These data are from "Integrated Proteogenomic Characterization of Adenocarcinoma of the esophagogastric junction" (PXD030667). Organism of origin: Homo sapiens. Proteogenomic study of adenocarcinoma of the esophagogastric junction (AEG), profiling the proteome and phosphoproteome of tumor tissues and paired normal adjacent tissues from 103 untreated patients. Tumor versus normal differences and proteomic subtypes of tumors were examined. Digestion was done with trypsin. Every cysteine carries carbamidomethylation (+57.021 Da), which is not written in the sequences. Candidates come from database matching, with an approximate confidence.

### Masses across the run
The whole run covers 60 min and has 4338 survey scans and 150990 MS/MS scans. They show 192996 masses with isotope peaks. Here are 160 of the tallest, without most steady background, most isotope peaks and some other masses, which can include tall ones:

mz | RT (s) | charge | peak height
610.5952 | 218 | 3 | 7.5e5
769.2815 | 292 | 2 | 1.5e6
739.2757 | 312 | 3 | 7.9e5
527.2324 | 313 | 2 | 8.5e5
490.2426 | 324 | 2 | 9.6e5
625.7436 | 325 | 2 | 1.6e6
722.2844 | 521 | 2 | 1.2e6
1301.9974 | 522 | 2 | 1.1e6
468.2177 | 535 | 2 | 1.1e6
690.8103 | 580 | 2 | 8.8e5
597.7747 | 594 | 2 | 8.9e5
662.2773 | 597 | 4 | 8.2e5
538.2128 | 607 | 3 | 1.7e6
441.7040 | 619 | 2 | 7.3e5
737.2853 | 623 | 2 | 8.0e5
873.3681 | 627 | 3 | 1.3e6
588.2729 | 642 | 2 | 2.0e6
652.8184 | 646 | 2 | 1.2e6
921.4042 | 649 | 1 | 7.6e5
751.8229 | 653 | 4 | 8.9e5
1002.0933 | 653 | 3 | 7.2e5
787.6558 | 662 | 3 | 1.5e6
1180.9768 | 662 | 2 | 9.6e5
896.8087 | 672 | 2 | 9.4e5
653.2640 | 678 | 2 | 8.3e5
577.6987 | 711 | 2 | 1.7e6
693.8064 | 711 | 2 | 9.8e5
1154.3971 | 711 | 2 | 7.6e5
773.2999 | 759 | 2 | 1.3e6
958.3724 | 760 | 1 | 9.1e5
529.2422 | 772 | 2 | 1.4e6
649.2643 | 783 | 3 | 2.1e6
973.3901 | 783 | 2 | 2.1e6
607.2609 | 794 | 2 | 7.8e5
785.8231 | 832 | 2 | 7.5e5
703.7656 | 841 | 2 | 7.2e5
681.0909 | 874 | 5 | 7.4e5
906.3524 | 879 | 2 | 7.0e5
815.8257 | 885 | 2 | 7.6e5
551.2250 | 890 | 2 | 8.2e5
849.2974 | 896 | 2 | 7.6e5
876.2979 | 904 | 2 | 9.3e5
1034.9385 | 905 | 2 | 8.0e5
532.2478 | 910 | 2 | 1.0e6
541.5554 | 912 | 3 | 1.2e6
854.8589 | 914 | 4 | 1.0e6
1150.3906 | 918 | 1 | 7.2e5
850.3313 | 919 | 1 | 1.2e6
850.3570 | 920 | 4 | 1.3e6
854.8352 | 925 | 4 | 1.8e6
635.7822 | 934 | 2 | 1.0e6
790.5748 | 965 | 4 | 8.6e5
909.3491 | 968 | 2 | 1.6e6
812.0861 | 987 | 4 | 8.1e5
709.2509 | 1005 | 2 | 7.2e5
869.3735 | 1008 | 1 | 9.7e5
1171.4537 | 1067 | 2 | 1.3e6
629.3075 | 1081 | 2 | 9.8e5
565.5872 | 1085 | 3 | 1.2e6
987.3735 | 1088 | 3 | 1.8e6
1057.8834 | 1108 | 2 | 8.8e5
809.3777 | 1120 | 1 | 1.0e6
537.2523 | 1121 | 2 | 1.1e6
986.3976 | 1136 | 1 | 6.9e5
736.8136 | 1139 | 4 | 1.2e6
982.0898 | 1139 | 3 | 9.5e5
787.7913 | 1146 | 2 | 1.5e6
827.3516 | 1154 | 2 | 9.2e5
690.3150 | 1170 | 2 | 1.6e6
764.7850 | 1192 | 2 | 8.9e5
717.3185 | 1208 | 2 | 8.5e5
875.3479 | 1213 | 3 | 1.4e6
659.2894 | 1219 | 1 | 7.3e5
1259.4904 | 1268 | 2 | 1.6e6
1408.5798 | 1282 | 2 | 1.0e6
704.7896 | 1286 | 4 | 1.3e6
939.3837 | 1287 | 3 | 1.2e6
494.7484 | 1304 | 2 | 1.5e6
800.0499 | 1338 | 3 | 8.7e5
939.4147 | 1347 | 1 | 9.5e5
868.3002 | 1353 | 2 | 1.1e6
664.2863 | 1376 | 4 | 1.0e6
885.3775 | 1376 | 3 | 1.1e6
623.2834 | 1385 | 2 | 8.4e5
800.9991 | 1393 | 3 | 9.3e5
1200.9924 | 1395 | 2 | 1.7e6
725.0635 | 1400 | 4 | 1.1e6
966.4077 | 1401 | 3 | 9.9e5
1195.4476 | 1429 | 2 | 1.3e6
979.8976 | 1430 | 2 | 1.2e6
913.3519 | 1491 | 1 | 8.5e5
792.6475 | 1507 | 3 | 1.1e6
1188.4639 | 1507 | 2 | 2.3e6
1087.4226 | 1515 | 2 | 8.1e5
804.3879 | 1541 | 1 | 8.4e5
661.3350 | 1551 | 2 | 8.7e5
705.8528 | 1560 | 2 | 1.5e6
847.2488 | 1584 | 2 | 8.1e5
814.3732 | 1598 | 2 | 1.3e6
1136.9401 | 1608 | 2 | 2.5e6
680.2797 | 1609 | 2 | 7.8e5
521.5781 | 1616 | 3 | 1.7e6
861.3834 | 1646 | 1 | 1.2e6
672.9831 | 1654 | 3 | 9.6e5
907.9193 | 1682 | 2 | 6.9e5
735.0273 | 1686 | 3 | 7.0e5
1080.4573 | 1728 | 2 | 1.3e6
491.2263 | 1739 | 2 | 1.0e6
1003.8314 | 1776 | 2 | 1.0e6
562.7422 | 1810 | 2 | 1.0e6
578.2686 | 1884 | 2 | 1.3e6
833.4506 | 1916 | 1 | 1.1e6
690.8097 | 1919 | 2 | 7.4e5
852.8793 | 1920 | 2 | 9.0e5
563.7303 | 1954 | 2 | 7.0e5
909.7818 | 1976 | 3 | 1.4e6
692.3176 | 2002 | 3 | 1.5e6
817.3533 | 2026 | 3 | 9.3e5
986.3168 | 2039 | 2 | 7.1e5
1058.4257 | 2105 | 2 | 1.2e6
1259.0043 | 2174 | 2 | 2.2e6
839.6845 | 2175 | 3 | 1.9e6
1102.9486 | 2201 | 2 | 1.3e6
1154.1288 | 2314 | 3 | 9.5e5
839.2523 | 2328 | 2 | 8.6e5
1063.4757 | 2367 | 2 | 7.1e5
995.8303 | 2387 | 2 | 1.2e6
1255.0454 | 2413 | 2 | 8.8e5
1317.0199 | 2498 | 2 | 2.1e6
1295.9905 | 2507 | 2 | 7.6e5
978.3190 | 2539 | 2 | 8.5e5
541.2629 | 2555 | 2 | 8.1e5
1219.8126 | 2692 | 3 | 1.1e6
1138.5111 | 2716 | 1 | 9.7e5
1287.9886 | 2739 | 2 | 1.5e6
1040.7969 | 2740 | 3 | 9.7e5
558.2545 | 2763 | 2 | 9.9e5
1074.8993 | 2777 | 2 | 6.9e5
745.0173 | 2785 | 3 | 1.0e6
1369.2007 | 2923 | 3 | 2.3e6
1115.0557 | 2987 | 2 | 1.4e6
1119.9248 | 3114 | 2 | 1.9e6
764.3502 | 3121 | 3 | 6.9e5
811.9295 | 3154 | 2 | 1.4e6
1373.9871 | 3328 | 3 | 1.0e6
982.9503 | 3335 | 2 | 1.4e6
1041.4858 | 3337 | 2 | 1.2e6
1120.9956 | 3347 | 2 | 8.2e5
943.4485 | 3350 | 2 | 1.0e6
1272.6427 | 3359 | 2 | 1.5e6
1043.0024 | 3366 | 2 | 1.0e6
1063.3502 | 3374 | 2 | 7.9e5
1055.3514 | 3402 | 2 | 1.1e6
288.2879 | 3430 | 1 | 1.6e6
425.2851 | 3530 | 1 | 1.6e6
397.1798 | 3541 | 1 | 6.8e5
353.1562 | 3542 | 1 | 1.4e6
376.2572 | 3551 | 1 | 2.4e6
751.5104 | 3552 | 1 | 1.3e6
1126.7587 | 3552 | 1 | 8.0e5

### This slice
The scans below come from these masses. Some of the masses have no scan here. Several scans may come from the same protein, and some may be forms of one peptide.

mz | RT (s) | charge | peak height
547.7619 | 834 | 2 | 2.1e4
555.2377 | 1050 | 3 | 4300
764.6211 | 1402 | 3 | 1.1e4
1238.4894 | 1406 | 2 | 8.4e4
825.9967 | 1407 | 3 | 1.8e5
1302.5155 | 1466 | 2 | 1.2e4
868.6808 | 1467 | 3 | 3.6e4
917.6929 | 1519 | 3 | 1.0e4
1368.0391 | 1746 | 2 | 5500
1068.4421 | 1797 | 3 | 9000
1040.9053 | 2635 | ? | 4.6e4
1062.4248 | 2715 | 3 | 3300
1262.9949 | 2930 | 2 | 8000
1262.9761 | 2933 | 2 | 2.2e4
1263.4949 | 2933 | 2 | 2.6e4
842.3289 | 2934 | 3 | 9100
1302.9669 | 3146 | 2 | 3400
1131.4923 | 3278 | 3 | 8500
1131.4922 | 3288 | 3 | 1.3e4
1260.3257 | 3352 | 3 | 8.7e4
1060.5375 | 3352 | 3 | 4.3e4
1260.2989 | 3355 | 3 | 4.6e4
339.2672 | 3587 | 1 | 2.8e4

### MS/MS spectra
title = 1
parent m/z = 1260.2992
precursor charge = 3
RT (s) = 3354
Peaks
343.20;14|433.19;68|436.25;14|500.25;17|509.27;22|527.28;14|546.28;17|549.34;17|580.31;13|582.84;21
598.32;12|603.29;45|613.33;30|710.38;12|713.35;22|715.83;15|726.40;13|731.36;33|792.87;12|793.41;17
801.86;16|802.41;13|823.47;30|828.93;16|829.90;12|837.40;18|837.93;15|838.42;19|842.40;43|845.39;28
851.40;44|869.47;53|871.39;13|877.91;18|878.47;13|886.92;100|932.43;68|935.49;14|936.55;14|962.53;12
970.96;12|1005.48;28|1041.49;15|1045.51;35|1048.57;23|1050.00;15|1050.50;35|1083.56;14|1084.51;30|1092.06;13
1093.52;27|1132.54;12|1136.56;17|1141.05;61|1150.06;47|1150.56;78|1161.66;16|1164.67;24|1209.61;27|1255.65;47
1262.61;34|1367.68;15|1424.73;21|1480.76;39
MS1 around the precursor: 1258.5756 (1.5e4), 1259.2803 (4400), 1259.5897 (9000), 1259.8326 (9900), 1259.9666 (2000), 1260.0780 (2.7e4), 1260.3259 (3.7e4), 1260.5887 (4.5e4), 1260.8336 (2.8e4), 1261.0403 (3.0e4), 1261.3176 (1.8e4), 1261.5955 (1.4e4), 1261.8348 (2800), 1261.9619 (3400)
Ion assignments: 433.19 (y4), 546.28 (y5), 603.29 (y6), 845.39 (y8), 932.43 (y9), 1045.51 (y10), 1255.65 (y12), 1480.76 (y14), 343.20 (b4), 869.47 (b8), 527.28 (b10^2), 801.86 (b15^2), 851.40 (b16^2), 886.92 (b17^2), 970.96 (b19^2), 1050.00 (b21^2), 1093.52 (b22^2), 1150.06 (b23^2), 1262.61 (b25^2), 1367.68 (b27^2), 1209.61 (b12-98), 792.87 (b15-18^2), 802.41 (b16-98^2), 842.40 (b16-18^2), 837.93 (b17-98^2), 877.91 (b17-18^2), 1005.48 (b20-18^2), 1041.49 (b21-17^2), 1084.51 (b22-18^2), 1141.05 (b23-18^2), 436.25 (int. LPQP), 549.34 (int. PQPIL), 1050.50 (b21^2 isotope), 1150.56 (b23^2 isotope)
Call: LSAAPCIRPSSS(ph)PPTVAPASASLPQPILSNQGILGDE
Probability correct: 70%
Also possible: LSAAPCIRPSS(ph)SPPTVAPASASLPQPILSNQGILGDE - 15%; LSAAPCIRPS(ph)SSPPTVAPASASLPQPILSNQGILGDE - 10%
The site of the modification is ambiguous.

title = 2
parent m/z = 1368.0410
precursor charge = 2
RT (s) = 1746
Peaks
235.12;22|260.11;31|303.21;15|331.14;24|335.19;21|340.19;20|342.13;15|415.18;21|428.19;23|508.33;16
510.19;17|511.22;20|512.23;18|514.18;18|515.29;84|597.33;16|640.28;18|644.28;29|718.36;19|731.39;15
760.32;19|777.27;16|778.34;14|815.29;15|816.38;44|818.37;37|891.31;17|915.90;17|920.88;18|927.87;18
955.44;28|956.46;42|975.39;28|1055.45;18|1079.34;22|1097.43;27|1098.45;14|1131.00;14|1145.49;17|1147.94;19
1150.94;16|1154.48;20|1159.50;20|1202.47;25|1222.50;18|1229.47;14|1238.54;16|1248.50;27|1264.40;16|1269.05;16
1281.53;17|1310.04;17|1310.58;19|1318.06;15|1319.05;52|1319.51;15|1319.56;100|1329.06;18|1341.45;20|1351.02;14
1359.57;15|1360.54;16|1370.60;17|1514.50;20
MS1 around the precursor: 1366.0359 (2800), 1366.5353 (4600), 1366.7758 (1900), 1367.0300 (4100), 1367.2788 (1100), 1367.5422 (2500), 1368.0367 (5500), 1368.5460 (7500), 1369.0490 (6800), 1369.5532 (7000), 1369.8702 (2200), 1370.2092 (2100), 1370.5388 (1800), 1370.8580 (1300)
Ion assignments: 303.21 (y2), 515.29 (y4), 816.38 (y7), 1514.50 (y13), 260.11 (b2), 331.14 (b3), 955.44 (b9), 1097.43 (y20-98^2), 1229.47 (y22-18^2), 1319.56 (b12-17), 1319.05 (p-98^2), 415.18 (int. EDAV), 512.23 (int. PEDAV)
Call: MQAIPEDAVHEDS(ph)GDEDGEDPDKR
Probability correct: 70%

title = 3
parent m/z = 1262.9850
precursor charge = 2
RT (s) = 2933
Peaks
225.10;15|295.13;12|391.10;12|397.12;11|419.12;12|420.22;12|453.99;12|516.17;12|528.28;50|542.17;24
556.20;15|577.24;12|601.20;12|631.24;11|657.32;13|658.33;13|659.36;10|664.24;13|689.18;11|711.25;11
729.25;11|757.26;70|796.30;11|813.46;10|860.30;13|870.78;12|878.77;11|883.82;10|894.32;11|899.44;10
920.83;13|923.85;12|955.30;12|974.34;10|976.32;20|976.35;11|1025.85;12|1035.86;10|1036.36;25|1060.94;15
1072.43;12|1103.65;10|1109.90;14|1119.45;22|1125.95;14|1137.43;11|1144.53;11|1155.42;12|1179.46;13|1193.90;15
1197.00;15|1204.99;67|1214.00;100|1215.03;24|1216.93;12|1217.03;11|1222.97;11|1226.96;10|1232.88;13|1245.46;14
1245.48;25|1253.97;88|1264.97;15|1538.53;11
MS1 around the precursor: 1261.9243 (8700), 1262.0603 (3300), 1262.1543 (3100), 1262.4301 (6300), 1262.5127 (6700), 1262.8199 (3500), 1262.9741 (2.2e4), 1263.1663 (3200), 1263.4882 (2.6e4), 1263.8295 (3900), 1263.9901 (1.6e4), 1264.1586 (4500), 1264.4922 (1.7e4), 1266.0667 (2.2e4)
Ion assignments: 528.28 (y4), 657.32 (y5), 899.44 (y7), 1060.94 (y17^2), 542.17 (b4), 757.26 (b6), 1155.42 (b10-98), 1025.85 (b17-18^2), 1214.00 (p-98^2), 1253.97 (p-18^2)
Call: ECDHSQTDS(ph)LEDEEIEAFYK
Probability correct: 40%
Also possible: ECDHSQT(ph)DSLEDEEIEAFYK - 30%; ECDHS(ph)QTDSLEDEEIEAFYK - 20%
The site of the modification is ambiguous.

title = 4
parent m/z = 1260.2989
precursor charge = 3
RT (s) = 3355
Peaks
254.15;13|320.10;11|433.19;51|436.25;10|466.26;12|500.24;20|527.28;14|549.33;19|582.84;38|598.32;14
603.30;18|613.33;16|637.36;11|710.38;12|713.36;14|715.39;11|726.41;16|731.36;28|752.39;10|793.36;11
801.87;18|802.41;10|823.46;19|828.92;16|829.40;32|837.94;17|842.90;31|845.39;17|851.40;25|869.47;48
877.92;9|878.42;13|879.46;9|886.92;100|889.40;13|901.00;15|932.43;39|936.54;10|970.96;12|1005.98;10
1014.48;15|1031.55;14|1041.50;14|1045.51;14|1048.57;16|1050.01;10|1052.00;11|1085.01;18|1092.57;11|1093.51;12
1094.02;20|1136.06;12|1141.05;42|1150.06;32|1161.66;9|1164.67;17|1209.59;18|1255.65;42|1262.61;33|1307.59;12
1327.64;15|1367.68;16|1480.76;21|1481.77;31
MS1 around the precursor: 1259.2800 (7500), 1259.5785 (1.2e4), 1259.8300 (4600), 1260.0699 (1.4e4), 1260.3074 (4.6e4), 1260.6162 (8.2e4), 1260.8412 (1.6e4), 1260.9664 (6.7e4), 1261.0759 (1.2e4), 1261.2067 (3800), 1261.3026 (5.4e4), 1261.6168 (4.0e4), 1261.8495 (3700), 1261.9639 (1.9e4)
Ion assignments: 320.10 (y3), 433.19 (y4), 603.30 (y6), 731.36 (y7), 845.39 (y8), 932.43 (y9), 1045.51 (y10), 1255.65 (y12), 1480.76 (y14), 713.36 (b7), 869.47 (b8), 527.28 (b10^2), 1307.59 (b12), 801.87 (b15^2), 851.40 (b16^2), 886.92 (b17^2), 970.96 (b19^2), 1014.48 (b20^2), 1050.01 (b21^2), 1093.51 (b22^2), 1150.06 (b23^2), 1262.61 (b25^2), 1367.68 (b27^2), 254.15 (b3-18), 1209.59 (b12-98), 793.36 (b15-17^2), 802.41 (b16-98^2), 842.90 (b16-17^2), 837.94 (b17-98^2), 877.92 (b17-18^2), 878.42 (b17-17^2), 1005.98 (b20-17^2), 1041.50 (b21-17^2), 1085.01 (b22-17^2), 1141.05 (b23-18^2), 466.26 (int. PPTVA), 1094.02 (b22^2 isotope), 1481.77 (y14 isotope)
Call: LSAAPCIRPSSS(ph)PPTVAPASASLPQPILSNQGILGDE
Probability correct: 70%
Also possible: LSAAPCIRPSS(ph)SPPTVAPASASLPQPILSNQGILGDE - 15%; LSAAPCIRPS(ph)SSPPTVAPASASLPQPILSNQGILGDE - 10%
The site of the modification is ambiguous.

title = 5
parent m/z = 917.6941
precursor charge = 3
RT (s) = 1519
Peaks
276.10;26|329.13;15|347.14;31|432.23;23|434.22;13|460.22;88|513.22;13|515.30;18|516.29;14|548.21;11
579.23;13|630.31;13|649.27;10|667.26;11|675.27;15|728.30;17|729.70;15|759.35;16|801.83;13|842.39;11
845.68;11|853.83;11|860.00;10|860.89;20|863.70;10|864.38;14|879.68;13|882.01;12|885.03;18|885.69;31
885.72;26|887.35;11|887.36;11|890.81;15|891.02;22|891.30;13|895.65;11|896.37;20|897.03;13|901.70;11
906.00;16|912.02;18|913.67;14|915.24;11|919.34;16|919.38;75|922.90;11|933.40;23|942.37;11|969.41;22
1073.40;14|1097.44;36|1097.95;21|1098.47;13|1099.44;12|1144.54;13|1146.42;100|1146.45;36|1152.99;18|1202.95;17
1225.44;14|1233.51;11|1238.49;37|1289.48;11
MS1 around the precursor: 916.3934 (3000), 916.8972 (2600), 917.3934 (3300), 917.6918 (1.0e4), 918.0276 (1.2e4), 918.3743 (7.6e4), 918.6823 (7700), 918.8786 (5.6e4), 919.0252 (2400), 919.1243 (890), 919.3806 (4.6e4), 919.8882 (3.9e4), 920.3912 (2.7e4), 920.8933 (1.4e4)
Ion assignments: 515.30 (y4), 630.31 (y5), 759.35 (y6), 890.81 (y15^2), 1146.42 (y20^2), 1202.95 (y21^2), 1238.49 (y22^2), 276.10 (b2), 347.14 (b3), 460.22 (b4), 579.23 (y10-18^2), 1097.44 (y20-98^2), 329.13 (b3-18), 919.34 (b17-98^2), 432.23 (a4), 885.03 (p-98^3), 912.02 (p-17^3)
Call: M(ox)QAIPEDAVHEDS(ph)GDEDGEDPDKR
Probability correct: 90%

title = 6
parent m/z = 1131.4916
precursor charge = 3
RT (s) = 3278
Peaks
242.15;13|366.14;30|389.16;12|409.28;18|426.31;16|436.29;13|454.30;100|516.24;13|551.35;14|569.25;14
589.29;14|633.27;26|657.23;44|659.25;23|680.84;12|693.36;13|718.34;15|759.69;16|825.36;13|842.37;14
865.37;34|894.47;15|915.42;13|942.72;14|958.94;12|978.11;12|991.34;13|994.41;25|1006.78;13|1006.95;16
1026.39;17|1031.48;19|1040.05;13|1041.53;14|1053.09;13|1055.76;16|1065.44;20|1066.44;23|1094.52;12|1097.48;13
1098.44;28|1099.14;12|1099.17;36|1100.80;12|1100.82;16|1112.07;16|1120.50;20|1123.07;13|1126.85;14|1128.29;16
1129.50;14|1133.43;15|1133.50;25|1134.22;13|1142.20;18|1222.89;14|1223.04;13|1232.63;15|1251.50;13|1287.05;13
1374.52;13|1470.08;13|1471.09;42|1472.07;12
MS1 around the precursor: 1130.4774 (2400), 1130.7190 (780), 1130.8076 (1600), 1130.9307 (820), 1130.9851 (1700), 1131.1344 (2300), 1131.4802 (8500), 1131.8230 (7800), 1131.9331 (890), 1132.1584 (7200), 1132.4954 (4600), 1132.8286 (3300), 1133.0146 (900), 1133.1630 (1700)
Ion assignments: 589.29 (y5), 718.34 (y6), 865.37 (y7), 994.41 (y8), 1065.44 (y9), 633.27 (y11^2), 1251.50 (y23^2), 1470.08 (y28^2), 454.30 (b5), 551.35 (b6), 436.29 (b5-18), 426.31 (a5), 1066.44 (y9 isotope)
Call: LGGLLPPGGEGGPEATVVS(ph)DEDEAAEM(ox)EDEAVR
Probability correct: 70%
Also possible: LGGLLPPGGEGGPEAT(ph)VVSDEDEAAEM(ox)EDEAVR - 20%
The site of the modification is ambiguous.

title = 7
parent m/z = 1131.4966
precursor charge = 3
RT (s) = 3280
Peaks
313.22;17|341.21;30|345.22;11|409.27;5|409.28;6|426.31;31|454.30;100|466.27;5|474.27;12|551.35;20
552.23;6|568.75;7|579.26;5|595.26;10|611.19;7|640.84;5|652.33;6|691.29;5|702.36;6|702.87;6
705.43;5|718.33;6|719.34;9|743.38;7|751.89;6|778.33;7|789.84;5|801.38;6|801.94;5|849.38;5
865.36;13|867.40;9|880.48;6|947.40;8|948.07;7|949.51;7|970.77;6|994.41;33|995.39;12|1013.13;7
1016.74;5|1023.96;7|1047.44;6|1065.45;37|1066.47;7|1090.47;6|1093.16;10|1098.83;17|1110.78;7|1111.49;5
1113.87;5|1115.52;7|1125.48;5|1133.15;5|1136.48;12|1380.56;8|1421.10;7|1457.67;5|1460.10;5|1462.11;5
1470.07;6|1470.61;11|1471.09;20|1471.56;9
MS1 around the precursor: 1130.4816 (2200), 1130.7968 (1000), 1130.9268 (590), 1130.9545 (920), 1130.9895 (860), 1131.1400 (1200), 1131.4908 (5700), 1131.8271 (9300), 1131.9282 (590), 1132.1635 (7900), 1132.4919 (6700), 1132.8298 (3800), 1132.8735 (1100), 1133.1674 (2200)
Ion assignments: 345.22 (y3), 474.27 (y4), 718.33 (y6), 865.36 (y7), 994.41 (y8), 1065.45 (y9), 1136.48 (y10), 568.75 (y10^2), 1380.56 (y12), 995.39 (y17^2), 1470.07 (y28^2), 341.21 (b4), 454.30 (b5), 551.35 (b6), 705.43 (b8), 1047.44 (y9-18), 1421.10 (y28-98^2), 313.22 (a4), 426.31 (a5), 1098.83 (p-98^3), 1125.48 (p-18^3)
Call: LGGLLPPGGEGGPEATVVS(ph)DEDEAAEM(ox)EDEAVR
Probability correct: 90%

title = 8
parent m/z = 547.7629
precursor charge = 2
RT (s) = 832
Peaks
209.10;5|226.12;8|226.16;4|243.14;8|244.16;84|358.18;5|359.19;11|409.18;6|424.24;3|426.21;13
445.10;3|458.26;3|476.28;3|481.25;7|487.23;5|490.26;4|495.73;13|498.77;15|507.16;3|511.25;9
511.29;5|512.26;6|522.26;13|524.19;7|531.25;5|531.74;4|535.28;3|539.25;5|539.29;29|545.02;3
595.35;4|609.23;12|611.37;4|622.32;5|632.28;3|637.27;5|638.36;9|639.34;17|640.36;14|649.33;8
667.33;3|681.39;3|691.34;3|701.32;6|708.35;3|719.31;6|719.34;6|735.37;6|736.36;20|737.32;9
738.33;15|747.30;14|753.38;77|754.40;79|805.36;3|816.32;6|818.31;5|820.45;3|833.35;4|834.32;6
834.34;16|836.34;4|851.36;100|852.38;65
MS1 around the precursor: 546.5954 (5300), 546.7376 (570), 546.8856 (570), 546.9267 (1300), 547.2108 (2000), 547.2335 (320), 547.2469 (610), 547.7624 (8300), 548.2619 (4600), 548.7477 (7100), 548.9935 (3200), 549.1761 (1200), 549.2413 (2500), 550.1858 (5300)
Ion assignments: 244.16 (y2), 359.19 (y3), 458.26 (y4), 738.33 (y6), 852.38 (y7), 243.14 (b2), 524.19 (b4), 637.27 (b5), 851.36 (b7), 640.36 (y6-98), 754.40 (y7-98), 426.21 (b4-98), 539.29 (b5-98), 638.36 (b6-98), 719.31 (b6-17), 753.38 (b7-98), 833.35 (b7-18), 834.34 (b7-17), 498.77 (p-98^2), 539.25 (p-17^2)
Call: NKNS(ph)IVDPK
Probability correct: 99%

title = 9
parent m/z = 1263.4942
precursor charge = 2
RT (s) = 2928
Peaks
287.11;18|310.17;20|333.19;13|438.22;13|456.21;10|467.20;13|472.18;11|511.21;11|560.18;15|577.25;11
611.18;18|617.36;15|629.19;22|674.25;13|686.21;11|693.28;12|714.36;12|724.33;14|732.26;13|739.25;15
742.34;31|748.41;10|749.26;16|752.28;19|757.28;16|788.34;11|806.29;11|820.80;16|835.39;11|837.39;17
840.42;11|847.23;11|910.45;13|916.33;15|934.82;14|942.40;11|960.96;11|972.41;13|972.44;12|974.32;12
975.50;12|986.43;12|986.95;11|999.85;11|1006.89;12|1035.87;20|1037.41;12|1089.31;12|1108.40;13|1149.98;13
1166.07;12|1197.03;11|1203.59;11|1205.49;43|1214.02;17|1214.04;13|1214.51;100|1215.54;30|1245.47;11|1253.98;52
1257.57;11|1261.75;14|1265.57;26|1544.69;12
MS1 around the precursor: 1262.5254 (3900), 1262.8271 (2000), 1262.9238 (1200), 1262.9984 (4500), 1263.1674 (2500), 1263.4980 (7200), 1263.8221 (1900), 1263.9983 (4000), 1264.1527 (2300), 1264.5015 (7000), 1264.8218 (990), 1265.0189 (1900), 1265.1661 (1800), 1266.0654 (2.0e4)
Ion assignments: 310.17 (y2), 629.19 (b5), 934.82 (b15^2), 1108.40 (b18^2), 611.18 (b5-18), 1253.98 (p-18^2)
Call: ECDHSQTDS(ph)LEDEEIEAFYK via the M+1 peak
Probability correct: 25%
Also possible: ECDHSQT(ph)DSLEDEEIEAFYK via the M+1 peak - 15%
The site of the modification is ambiguous.

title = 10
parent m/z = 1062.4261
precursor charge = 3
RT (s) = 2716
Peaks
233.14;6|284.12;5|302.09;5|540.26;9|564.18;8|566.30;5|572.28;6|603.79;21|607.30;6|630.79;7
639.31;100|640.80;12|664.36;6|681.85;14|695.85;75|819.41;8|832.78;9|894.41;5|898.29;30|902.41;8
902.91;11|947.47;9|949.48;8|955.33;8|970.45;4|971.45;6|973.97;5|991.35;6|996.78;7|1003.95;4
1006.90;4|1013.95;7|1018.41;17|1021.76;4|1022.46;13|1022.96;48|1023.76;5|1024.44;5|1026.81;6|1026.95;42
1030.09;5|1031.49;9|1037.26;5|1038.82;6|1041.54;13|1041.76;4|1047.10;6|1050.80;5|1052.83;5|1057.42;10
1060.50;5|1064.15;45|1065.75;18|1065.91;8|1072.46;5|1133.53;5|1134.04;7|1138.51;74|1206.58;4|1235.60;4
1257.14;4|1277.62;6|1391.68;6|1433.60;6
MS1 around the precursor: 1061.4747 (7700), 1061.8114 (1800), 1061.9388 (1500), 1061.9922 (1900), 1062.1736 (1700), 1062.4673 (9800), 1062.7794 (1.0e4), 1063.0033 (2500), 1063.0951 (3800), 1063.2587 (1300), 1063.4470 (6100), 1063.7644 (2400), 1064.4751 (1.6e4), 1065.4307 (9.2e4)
Ion assignments: 564.18 (y5), 898.29 (y16^2), 819.41 (b8), 947.47 (b9), 1206.58 (b11), 603.79 (b11^2), 1277.62 (b12), 639.31 (b12^2), 695.85 (b13^2), 1433.60 (b26^2), 302.09 (y3-18), 1060.50 (b10-18), 630.79 (b12-17^2), 1133.53 (b21-17^2), 1134.04 (b21-17^2 isotope)
Call: M(ox)LPHAPGVQMQAIPEDAVHEDS(ph)GDEDGED
Probability correct: 75%
Also possible: MLPHAP(ox)GVQMQAIPEDAVHEDS(ph)GDEDGED - 5%
The site of the modification is ambiguous.

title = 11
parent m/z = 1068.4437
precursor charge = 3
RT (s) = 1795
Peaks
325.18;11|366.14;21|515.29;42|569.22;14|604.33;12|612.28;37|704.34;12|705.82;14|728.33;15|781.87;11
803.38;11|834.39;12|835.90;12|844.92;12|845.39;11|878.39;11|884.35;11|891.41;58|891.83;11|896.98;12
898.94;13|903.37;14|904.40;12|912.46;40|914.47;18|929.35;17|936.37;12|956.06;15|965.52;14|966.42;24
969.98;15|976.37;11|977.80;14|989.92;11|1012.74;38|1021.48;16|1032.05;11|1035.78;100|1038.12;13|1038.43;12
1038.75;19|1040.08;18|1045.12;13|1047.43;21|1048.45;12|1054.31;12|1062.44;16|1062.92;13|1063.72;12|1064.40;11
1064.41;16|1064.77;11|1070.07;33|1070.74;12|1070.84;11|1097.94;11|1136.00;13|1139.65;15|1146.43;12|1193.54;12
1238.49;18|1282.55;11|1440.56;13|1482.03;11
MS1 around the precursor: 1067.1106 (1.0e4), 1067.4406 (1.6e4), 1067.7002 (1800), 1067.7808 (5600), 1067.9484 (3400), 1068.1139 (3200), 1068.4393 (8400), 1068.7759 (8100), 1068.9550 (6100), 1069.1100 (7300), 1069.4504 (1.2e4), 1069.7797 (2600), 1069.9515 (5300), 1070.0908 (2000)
Ion assignments: no assignments
Call: no reliable match

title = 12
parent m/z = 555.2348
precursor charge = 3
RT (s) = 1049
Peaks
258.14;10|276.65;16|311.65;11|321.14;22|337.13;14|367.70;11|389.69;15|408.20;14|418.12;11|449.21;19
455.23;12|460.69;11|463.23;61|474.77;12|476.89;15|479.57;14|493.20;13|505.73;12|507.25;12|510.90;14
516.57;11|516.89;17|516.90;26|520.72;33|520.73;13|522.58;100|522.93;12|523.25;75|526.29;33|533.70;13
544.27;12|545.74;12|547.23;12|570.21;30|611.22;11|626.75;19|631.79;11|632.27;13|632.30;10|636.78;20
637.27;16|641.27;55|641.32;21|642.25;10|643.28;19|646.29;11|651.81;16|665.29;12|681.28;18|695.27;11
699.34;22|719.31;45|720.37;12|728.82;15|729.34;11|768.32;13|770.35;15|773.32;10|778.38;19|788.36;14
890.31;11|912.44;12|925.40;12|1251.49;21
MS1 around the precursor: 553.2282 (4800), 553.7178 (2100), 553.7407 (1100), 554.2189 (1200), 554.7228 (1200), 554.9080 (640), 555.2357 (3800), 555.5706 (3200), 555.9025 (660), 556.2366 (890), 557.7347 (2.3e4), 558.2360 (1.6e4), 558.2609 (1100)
Ion assignments: 526.29 (y4), 641.32 (y5), 778.38 (y6), 389.69 (y6^2), 463.23 (y7^2), 520.73 (y8^2), 1251.49 (b9), 258.14 (y2-18), 636.78 (y10-98^2), 641.27 (b5-98), 321.14 (b5-98^2), 925.40 (b7-98), 520.72 (b8-98^2), 522.58 (p-98^3)
Call: HRYS(ph)DFHDLHEK
Probability correct: 99%

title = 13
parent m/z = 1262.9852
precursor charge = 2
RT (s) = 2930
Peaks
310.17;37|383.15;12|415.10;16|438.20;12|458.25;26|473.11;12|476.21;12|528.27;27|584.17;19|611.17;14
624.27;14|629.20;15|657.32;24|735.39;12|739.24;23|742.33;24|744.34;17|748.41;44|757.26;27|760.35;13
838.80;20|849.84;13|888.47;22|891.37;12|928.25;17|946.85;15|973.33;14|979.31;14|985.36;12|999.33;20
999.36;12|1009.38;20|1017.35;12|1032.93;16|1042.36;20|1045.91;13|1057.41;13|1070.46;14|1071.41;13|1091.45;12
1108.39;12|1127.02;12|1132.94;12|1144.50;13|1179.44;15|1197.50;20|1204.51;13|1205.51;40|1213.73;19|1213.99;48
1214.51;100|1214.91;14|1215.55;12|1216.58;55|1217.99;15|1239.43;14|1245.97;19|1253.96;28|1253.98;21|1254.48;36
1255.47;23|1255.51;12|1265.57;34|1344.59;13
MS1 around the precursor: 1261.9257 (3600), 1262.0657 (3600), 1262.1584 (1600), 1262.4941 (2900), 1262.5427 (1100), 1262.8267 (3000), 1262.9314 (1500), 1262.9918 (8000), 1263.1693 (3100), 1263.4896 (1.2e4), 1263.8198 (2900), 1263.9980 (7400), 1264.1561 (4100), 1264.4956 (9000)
Ion assignments: 310.17 (y2), 528.27 (y4), 657.32 (y5), 629.20 (b5), 757.26 (b6), 973.33 (b8), 999.36 (b16^2), 1108.39 (b18^2), 739.24 (b6-18), 1042.36 (b9-98), 1213.99 (p-98^2), 1253.98 (p-18^2), 1254.48 (p-17^2)
Call: ECDHSQTDS(ph)LEDEEIEAFYK
Probability correct: 85%

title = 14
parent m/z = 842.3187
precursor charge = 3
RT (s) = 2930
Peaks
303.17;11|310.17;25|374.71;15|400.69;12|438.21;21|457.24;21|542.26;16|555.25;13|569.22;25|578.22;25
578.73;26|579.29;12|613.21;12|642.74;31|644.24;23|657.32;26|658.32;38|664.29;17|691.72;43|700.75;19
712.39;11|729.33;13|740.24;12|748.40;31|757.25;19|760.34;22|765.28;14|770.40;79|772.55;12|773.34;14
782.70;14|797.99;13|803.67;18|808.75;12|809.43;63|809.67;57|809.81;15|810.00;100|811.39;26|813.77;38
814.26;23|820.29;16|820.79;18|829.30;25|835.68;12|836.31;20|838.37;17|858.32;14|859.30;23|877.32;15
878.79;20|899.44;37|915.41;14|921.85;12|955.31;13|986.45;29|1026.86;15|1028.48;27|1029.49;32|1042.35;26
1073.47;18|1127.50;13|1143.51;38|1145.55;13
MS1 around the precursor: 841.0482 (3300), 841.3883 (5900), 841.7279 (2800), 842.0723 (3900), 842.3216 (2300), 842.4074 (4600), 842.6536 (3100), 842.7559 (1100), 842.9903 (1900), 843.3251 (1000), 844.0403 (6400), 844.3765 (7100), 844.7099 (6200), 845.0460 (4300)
The same neutral mass as scan 13, in a different charge state and at about the same time. Shared peaks include scan 13's b6, y2 and y5.
Ion assignments: 310.17 (y2), 457.24 (y3), 657.32 (y5), 770.40 (y6), 899.44 (y7), 1028.48 (y8), 1143.51 (y9), 757.25 (b6), 691.72 (b11^2), 813.77 (b13^2), 740.24 (b6-17), 955.31 (b8-18), 1042.35 (b9-98), 578.22 (b10-98^2), 642.74 (b11-98^2), 829.30 (b14-98^2), 809.67 (p-98^3), 836.31 (p-18^3), 810.00 (p-98^3 isotope)
Call: ECDHSQTDS(ph)LEDEEIEAFYK
Probability correct: 70%
Also possible: ECDHSQT(ph)DSLEDEEIEAFYK - 15%; ECDHS(ph)QTDSLEDEEIEAFYK - 10%
The site of the modification is ambiguous.

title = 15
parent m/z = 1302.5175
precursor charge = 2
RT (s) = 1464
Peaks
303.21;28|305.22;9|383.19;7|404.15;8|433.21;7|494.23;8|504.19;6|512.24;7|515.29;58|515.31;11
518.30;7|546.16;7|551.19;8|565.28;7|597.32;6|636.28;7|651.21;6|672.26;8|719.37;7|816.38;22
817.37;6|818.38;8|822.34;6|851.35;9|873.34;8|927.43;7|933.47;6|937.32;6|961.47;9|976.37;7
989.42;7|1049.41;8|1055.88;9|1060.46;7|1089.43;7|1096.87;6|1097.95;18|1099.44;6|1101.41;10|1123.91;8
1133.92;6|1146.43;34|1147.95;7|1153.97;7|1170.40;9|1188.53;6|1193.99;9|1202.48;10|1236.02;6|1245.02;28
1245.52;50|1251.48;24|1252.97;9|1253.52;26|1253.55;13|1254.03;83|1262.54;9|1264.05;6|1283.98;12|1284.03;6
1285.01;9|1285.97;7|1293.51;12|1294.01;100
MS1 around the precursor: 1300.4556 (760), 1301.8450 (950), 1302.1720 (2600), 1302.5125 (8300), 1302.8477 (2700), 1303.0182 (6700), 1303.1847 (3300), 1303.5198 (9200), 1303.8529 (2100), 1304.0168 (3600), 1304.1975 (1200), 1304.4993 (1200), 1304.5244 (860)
Ion assignments: 515.29 (y4), 816.38 (y7), 1060.46 (y9), 1146.43 (y20^2), 961.47 (b9), 1188.53 (b11-17), 933.47 (a9), 1253.52 (p-98^2), 1293.51 (p-18^2), 1294.01 (p-17^2)
Call: QAIPEDAVHEDS(ph)GDEDGEDPDKR
Probability correct: 75%

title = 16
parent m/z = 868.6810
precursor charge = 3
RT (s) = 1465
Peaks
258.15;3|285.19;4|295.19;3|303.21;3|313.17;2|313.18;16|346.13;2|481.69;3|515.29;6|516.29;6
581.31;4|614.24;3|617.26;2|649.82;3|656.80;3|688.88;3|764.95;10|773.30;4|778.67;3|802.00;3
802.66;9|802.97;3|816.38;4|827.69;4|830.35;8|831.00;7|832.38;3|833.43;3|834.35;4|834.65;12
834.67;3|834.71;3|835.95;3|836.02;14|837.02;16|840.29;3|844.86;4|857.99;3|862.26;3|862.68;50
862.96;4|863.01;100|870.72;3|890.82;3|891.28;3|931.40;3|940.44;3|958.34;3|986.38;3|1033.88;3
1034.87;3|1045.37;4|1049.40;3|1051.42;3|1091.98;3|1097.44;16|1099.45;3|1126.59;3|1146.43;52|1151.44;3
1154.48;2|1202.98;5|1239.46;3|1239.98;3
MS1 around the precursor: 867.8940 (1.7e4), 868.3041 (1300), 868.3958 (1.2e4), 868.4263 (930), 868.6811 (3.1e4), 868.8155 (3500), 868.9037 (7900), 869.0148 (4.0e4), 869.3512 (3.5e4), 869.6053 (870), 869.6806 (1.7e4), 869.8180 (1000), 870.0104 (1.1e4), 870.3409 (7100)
Against scan 5, this peptide measures about 147.04 Da lighter. Shared peaks include that scan's y4, y15^2 and y20^2. Shifted by that mass: that scan's b4 to 313.18 (b3 here).
Ion assignments: 303.21 (y2), 515.29 (y4), 258.15 (y4^2), 816.38 (y7), 931.40 (y8), 890.82 (y15^2), 1146.43 (y20^2), 1202.98 (y21^2), 313.18 (b3), 1045.37 (b19^2), 1151.44 (b21^2), 773.30 (y14-98^2), 1097.44 (y20-98^2), 285.19 (a3), 836.02 (p-98^3), 862.68 (p-18^3), 863.01 (p-17^3)
Call: QAIPEDAVHEDS(ph)GDEDGEDPDKR
Probability correct: 80%

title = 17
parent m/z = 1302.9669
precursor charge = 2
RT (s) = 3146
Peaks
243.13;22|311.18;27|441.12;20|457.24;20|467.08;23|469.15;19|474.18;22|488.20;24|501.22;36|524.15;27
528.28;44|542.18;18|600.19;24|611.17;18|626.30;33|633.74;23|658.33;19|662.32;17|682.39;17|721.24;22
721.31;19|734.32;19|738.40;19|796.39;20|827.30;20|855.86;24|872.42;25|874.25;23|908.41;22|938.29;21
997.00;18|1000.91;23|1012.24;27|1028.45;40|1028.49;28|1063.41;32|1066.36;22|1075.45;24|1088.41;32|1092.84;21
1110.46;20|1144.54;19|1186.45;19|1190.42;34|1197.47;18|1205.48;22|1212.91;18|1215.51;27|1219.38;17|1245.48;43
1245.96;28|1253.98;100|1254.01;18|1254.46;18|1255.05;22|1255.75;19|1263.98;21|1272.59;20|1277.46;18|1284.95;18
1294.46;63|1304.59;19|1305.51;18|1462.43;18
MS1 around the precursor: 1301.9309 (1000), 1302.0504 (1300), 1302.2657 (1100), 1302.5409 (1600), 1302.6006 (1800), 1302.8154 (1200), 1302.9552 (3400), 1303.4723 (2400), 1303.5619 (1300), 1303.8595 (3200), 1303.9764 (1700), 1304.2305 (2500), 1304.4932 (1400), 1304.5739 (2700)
Ion assignments: 457.24 (y3), 528.28 (y4), 1028.49 (y8), 938.29 (b7), 1462.43 (b11), 524.15 (b4-18), 611.17 (b5-98), 1066.36 (b17-17^2), 1253.98 (p-98^2), 1294.46 (p-17^2), 501.22 (int. EEIE)
Call: ECDHS(ph)QTDS(ph)LEDEEIEAFYK
Probability correct: 50%
Also possible: ECDHS(ph)QT(ph)DSLEDEEIEAFYK - 20%; ECDHSQT(ph)DS(ph)LEDEEIEAFYK - 15%
The site of the modification is ambiguous.

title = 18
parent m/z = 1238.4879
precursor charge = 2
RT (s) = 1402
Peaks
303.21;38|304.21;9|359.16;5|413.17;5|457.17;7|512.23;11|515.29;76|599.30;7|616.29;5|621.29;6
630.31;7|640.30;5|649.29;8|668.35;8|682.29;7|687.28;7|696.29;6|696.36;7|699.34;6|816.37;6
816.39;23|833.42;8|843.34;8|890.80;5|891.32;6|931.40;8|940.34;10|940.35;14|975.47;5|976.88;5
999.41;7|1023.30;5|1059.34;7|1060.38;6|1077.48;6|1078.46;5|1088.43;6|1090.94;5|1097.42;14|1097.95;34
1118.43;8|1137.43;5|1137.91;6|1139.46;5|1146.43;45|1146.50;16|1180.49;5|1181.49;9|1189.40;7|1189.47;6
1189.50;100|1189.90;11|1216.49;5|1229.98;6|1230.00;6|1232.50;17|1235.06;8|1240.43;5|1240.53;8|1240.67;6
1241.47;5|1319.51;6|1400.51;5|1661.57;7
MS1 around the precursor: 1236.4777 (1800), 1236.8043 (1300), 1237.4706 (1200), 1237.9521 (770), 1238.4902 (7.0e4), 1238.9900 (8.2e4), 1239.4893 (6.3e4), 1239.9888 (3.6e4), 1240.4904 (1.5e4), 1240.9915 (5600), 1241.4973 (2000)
Against scan 5, the neutral mass is about 275.10 Da lighter. Shared peaks include that scan's y4, y5, y15^2 and y20^2.
Ion assignments: 303.21 (y2), 515.29 (y4), 630.31 (y5), 816.39 (y7), 931.40 (y8), 1232.50 (y11), 890.80 (y15^2), 940.35 (y16^2), 1146.43 (y20^2), 696.36 (b7), 833.42 (b8), 1077.48 (b10), 1137.43 (y20-18^2), 1137.91 (y20-17^2), 1146.50 (b11-98), 1189.50 (p-98^2), 1229.98 (p-17^2), 413.17 (int. PEDA), 512.23 (int. PEDAV)
Call: AIPEDAVHEDS(ph)GDEDGEDPDKR
Probability correct: 99%

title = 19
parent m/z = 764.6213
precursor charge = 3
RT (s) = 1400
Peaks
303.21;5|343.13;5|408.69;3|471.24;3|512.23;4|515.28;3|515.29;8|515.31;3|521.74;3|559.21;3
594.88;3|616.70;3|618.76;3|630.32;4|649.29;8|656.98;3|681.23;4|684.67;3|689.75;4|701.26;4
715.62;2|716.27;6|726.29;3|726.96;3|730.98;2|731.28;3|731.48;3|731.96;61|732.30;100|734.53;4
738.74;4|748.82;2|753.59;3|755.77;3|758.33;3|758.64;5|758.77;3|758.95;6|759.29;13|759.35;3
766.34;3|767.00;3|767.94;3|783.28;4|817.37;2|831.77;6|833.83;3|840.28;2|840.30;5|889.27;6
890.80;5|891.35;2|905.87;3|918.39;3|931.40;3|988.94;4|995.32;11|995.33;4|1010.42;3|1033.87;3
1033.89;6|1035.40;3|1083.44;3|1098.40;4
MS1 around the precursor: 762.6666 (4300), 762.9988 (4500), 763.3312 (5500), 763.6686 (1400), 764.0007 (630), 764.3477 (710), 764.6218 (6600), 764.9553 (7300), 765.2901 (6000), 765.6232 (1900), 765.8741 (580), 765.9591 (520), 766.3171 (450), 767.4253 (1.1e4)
Relative to scan 18, the neutral mass is about 184.12 Da lighter. The peaks in common include scan 18's y2, y4, y5, y8 and y15^2. Moved by the same mass: that scan's b7 to 512.23 (b5 here), b8 to 649.29 (b6 here).
Ion assignments: 303.21 (y2), 515.29 (y4), 630.32 (y5), 759.35 (y6), 408.69 (y7^2), 931.40 (y8), 890.80 (y15^2), 512.23 (b5), 649.29 (b6), 616.70 (b11^2), 681.23 (b12^2), 738.74 (b13^2), 831.77 (b15^2), 889.27 (b16^2), 995.33 (b18^2), 891.35 (y16-98^2), 689.75 (b13-98^2), 840.30 (b16-98^2), 731.96 (p-98^3), 758.95 (p-17^3), 732.30 (p-98^3 isotope), 759.29 (p-17^3 isotope)
Call: PEDAVHEDS(ph)GDEDGEDPDKR
Probability correct: 99%

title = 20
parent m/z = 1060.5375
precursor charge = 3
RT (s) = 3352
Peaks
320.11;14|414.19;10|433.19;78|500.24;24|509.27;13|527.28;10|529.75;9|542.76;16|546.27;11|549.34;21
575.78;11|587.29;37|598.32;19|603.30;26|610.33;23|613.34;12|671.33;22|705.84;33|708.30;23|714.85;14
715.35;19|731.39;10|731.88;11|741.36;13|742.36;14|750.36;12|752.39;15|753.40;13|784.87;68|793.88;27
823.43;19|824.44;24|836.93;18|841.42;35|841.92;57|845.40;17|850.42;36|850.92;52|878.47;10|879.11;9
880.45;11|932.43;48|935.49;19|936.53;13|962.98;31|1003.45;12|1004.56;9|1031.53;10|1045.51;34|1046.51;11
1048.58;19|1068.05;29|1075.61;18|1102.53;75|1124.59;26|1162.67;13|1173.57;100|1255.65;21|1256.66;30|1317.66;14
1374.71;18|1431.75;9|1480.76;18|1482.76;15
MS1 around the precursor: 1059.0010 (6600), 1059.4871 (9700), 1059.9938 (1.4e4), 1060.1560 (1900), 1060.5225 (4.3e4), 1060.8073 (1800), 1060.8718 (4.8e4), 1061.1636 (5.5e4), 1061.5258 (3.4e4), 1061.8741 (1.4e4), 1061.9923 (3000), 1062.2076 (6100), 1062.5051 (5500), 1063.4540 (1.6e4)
Ion assignments: 320.11 (y3), 433.19 (y4), 546.27 (y5), 603.30 (y6), 845.40 (y8), 932.43 (y9), 1045.51 (y10), 1255.65 (y12), 1480.76 (y14), 708.30 (b6), 1003.45 (b9), 1102.53 (b10), 1173.57 (b11), 587.29 (b11^2), 671.33 (b13^2), 714.85 (b14^2), 750.36 (b15^2), 793.88 (b16^2), 850.42 (b17^2), 962.98 (b19^2), 1068.05 (b21^2), 1124.59 (b22^2), 1317.66 (b26^2), 610.33 (b6-98), 1004.56 (b10-98), 542.76 (b10-18^2), 705.84 (b14-18^2), 741.36 (b15-18^2), 784.87 (b16-18^2), 841.42 (b17-18^2), 841.92 (b17-17^2), 527.28 (int. PASASL), 715.35 (b14^2 isotope), 850.92 (b17^2 isotope), 1256.66 (y12 isotope)
Call: IRPSSS(ph)PPTVAPASASLPQPILSNQGILGDE
Probability correct: 65%
Also possible: IRPS(ph)SSPPTVAPASASLPQPILSNQGILGDE - 20%; IRPSS(ph)SPPTVAPASASLPQPILSNQGILGDE - 15%
The site of the modification is ambiguous.

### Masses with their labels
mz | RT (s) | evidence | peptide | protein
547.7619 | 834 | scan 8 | NKNS(ph)IVDPK | PLCD1
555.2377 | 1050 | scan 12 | HRYS(ph)DFHDLHEK | NISCH (or a close relative)
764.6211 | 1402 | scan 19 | PEDAVHEDS(ph)GDEDGEDPDKR | HDAC2
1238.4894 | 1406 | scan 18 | AIPEDAVHEDS(ph)GDEDGEDPDKR | HDAC2
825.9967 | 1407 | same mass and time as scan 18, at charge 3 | AIPEDAVHEDS(ph)GDEDGEDPDKR | HDAC2
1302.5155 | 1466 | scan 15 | QAIPEDAVHEDS(ph)GDEDGEDPDKR (uncertain) | HDAC2, if the peptide is right
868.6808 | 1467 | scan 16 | QAIPEDAVHEDS(ph)GDEDGEDPDKR (uncertain) | HDAC2, if the peptide is right
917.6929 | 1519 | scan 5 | M(ox)QAIPEDAVHEDS(ph)GDEDGEDPDKR | HDAC2
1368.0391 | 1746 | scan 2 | MQAIPEDAVHEDS(ph)GDEDGEDPDKR (uncertain) | HDAC2, if the peptide is right
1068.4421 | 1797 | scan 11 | unknown | -
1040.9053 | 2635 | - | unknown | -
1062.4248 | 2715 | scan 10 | M(ox)LPHAPGVQMQAIPEDAVHEDS(ph)GDEDGED (uncertain) | HDAC2, if the peptide is right
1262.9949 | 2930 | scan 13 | ECDHSQTDS(ph)LEDEEIEAFYK | PLCD1
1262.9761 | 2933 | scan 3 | ECDHSQTDS(ph)LEDEEIEAFYK (site uncertain) | PLCD1
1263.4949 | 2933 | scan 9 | ECDHSQTDS(ph)LEDEEIEAFYK via the M+1 peak (only a guess) | PLCD1, if the peptide is right
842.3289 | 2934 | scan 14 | ECDHSQTDS(ph)LEDEEIEAFYK (site uncertain) | PLCD1
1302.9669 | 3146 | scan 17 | ECDHS(ph)QTDS(ph)LEDEEIEAFYK (site uncertain) | PLCD1
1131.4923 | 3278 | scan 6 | LGGLLPPGGEGGPEATVVS(ph)DEDEAAEM(ox)EDEAVR (site uncertain) | PLCD1
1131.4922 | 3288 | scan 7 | LGGLLPPGGEGGPEATVVS(ph)DEDEAAEM(ox)EDEAVR | PLCD1
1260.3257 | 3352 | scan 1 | LSAAPCIRPSSS(ph)PPTVAPASASLPQPILSNQGILGDE (site uncertain) | NISCH
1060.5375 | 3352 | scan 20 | IRPSSS(ph)PPTVAPASASLPQPILSNQGILGDE (site uncertain) | NISCH
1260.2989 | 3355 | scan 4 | LSAAPCIRPSSS(ph)PPTVAPASASLPQPILSNQGILGDE (site uncertain) | NISCH
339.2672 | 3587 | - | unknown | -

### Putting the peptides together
- Scans 1, 4, 12 and 20: 3 peptides of Isoform 4 of Nischarin (NISCH, Q9Y2I1-4). These scans cover residues 48-59 and 479-515 of its 515 residues. 1 of the peptides could also come from a close relative.
- Scans 3, 6, 7, 8, 13, 14 and 17: 3 peptides of 1-phosphatidylinositol 4,5-bisphosphate phosphodiesterase delta-1 (PLCD1, P51178). These scans cover residues 187-206, 442-474 and 647-655 of its 756 residues. Scan 9 may belong here too.
- Scans 5, 18 and 19: 3 peptides of Histone deacetylase 2 (HDAC2, Q92769). These scans cover residues 382-405 of its 488 residues. Scans 2, 10, 15 and 16 may belong here too.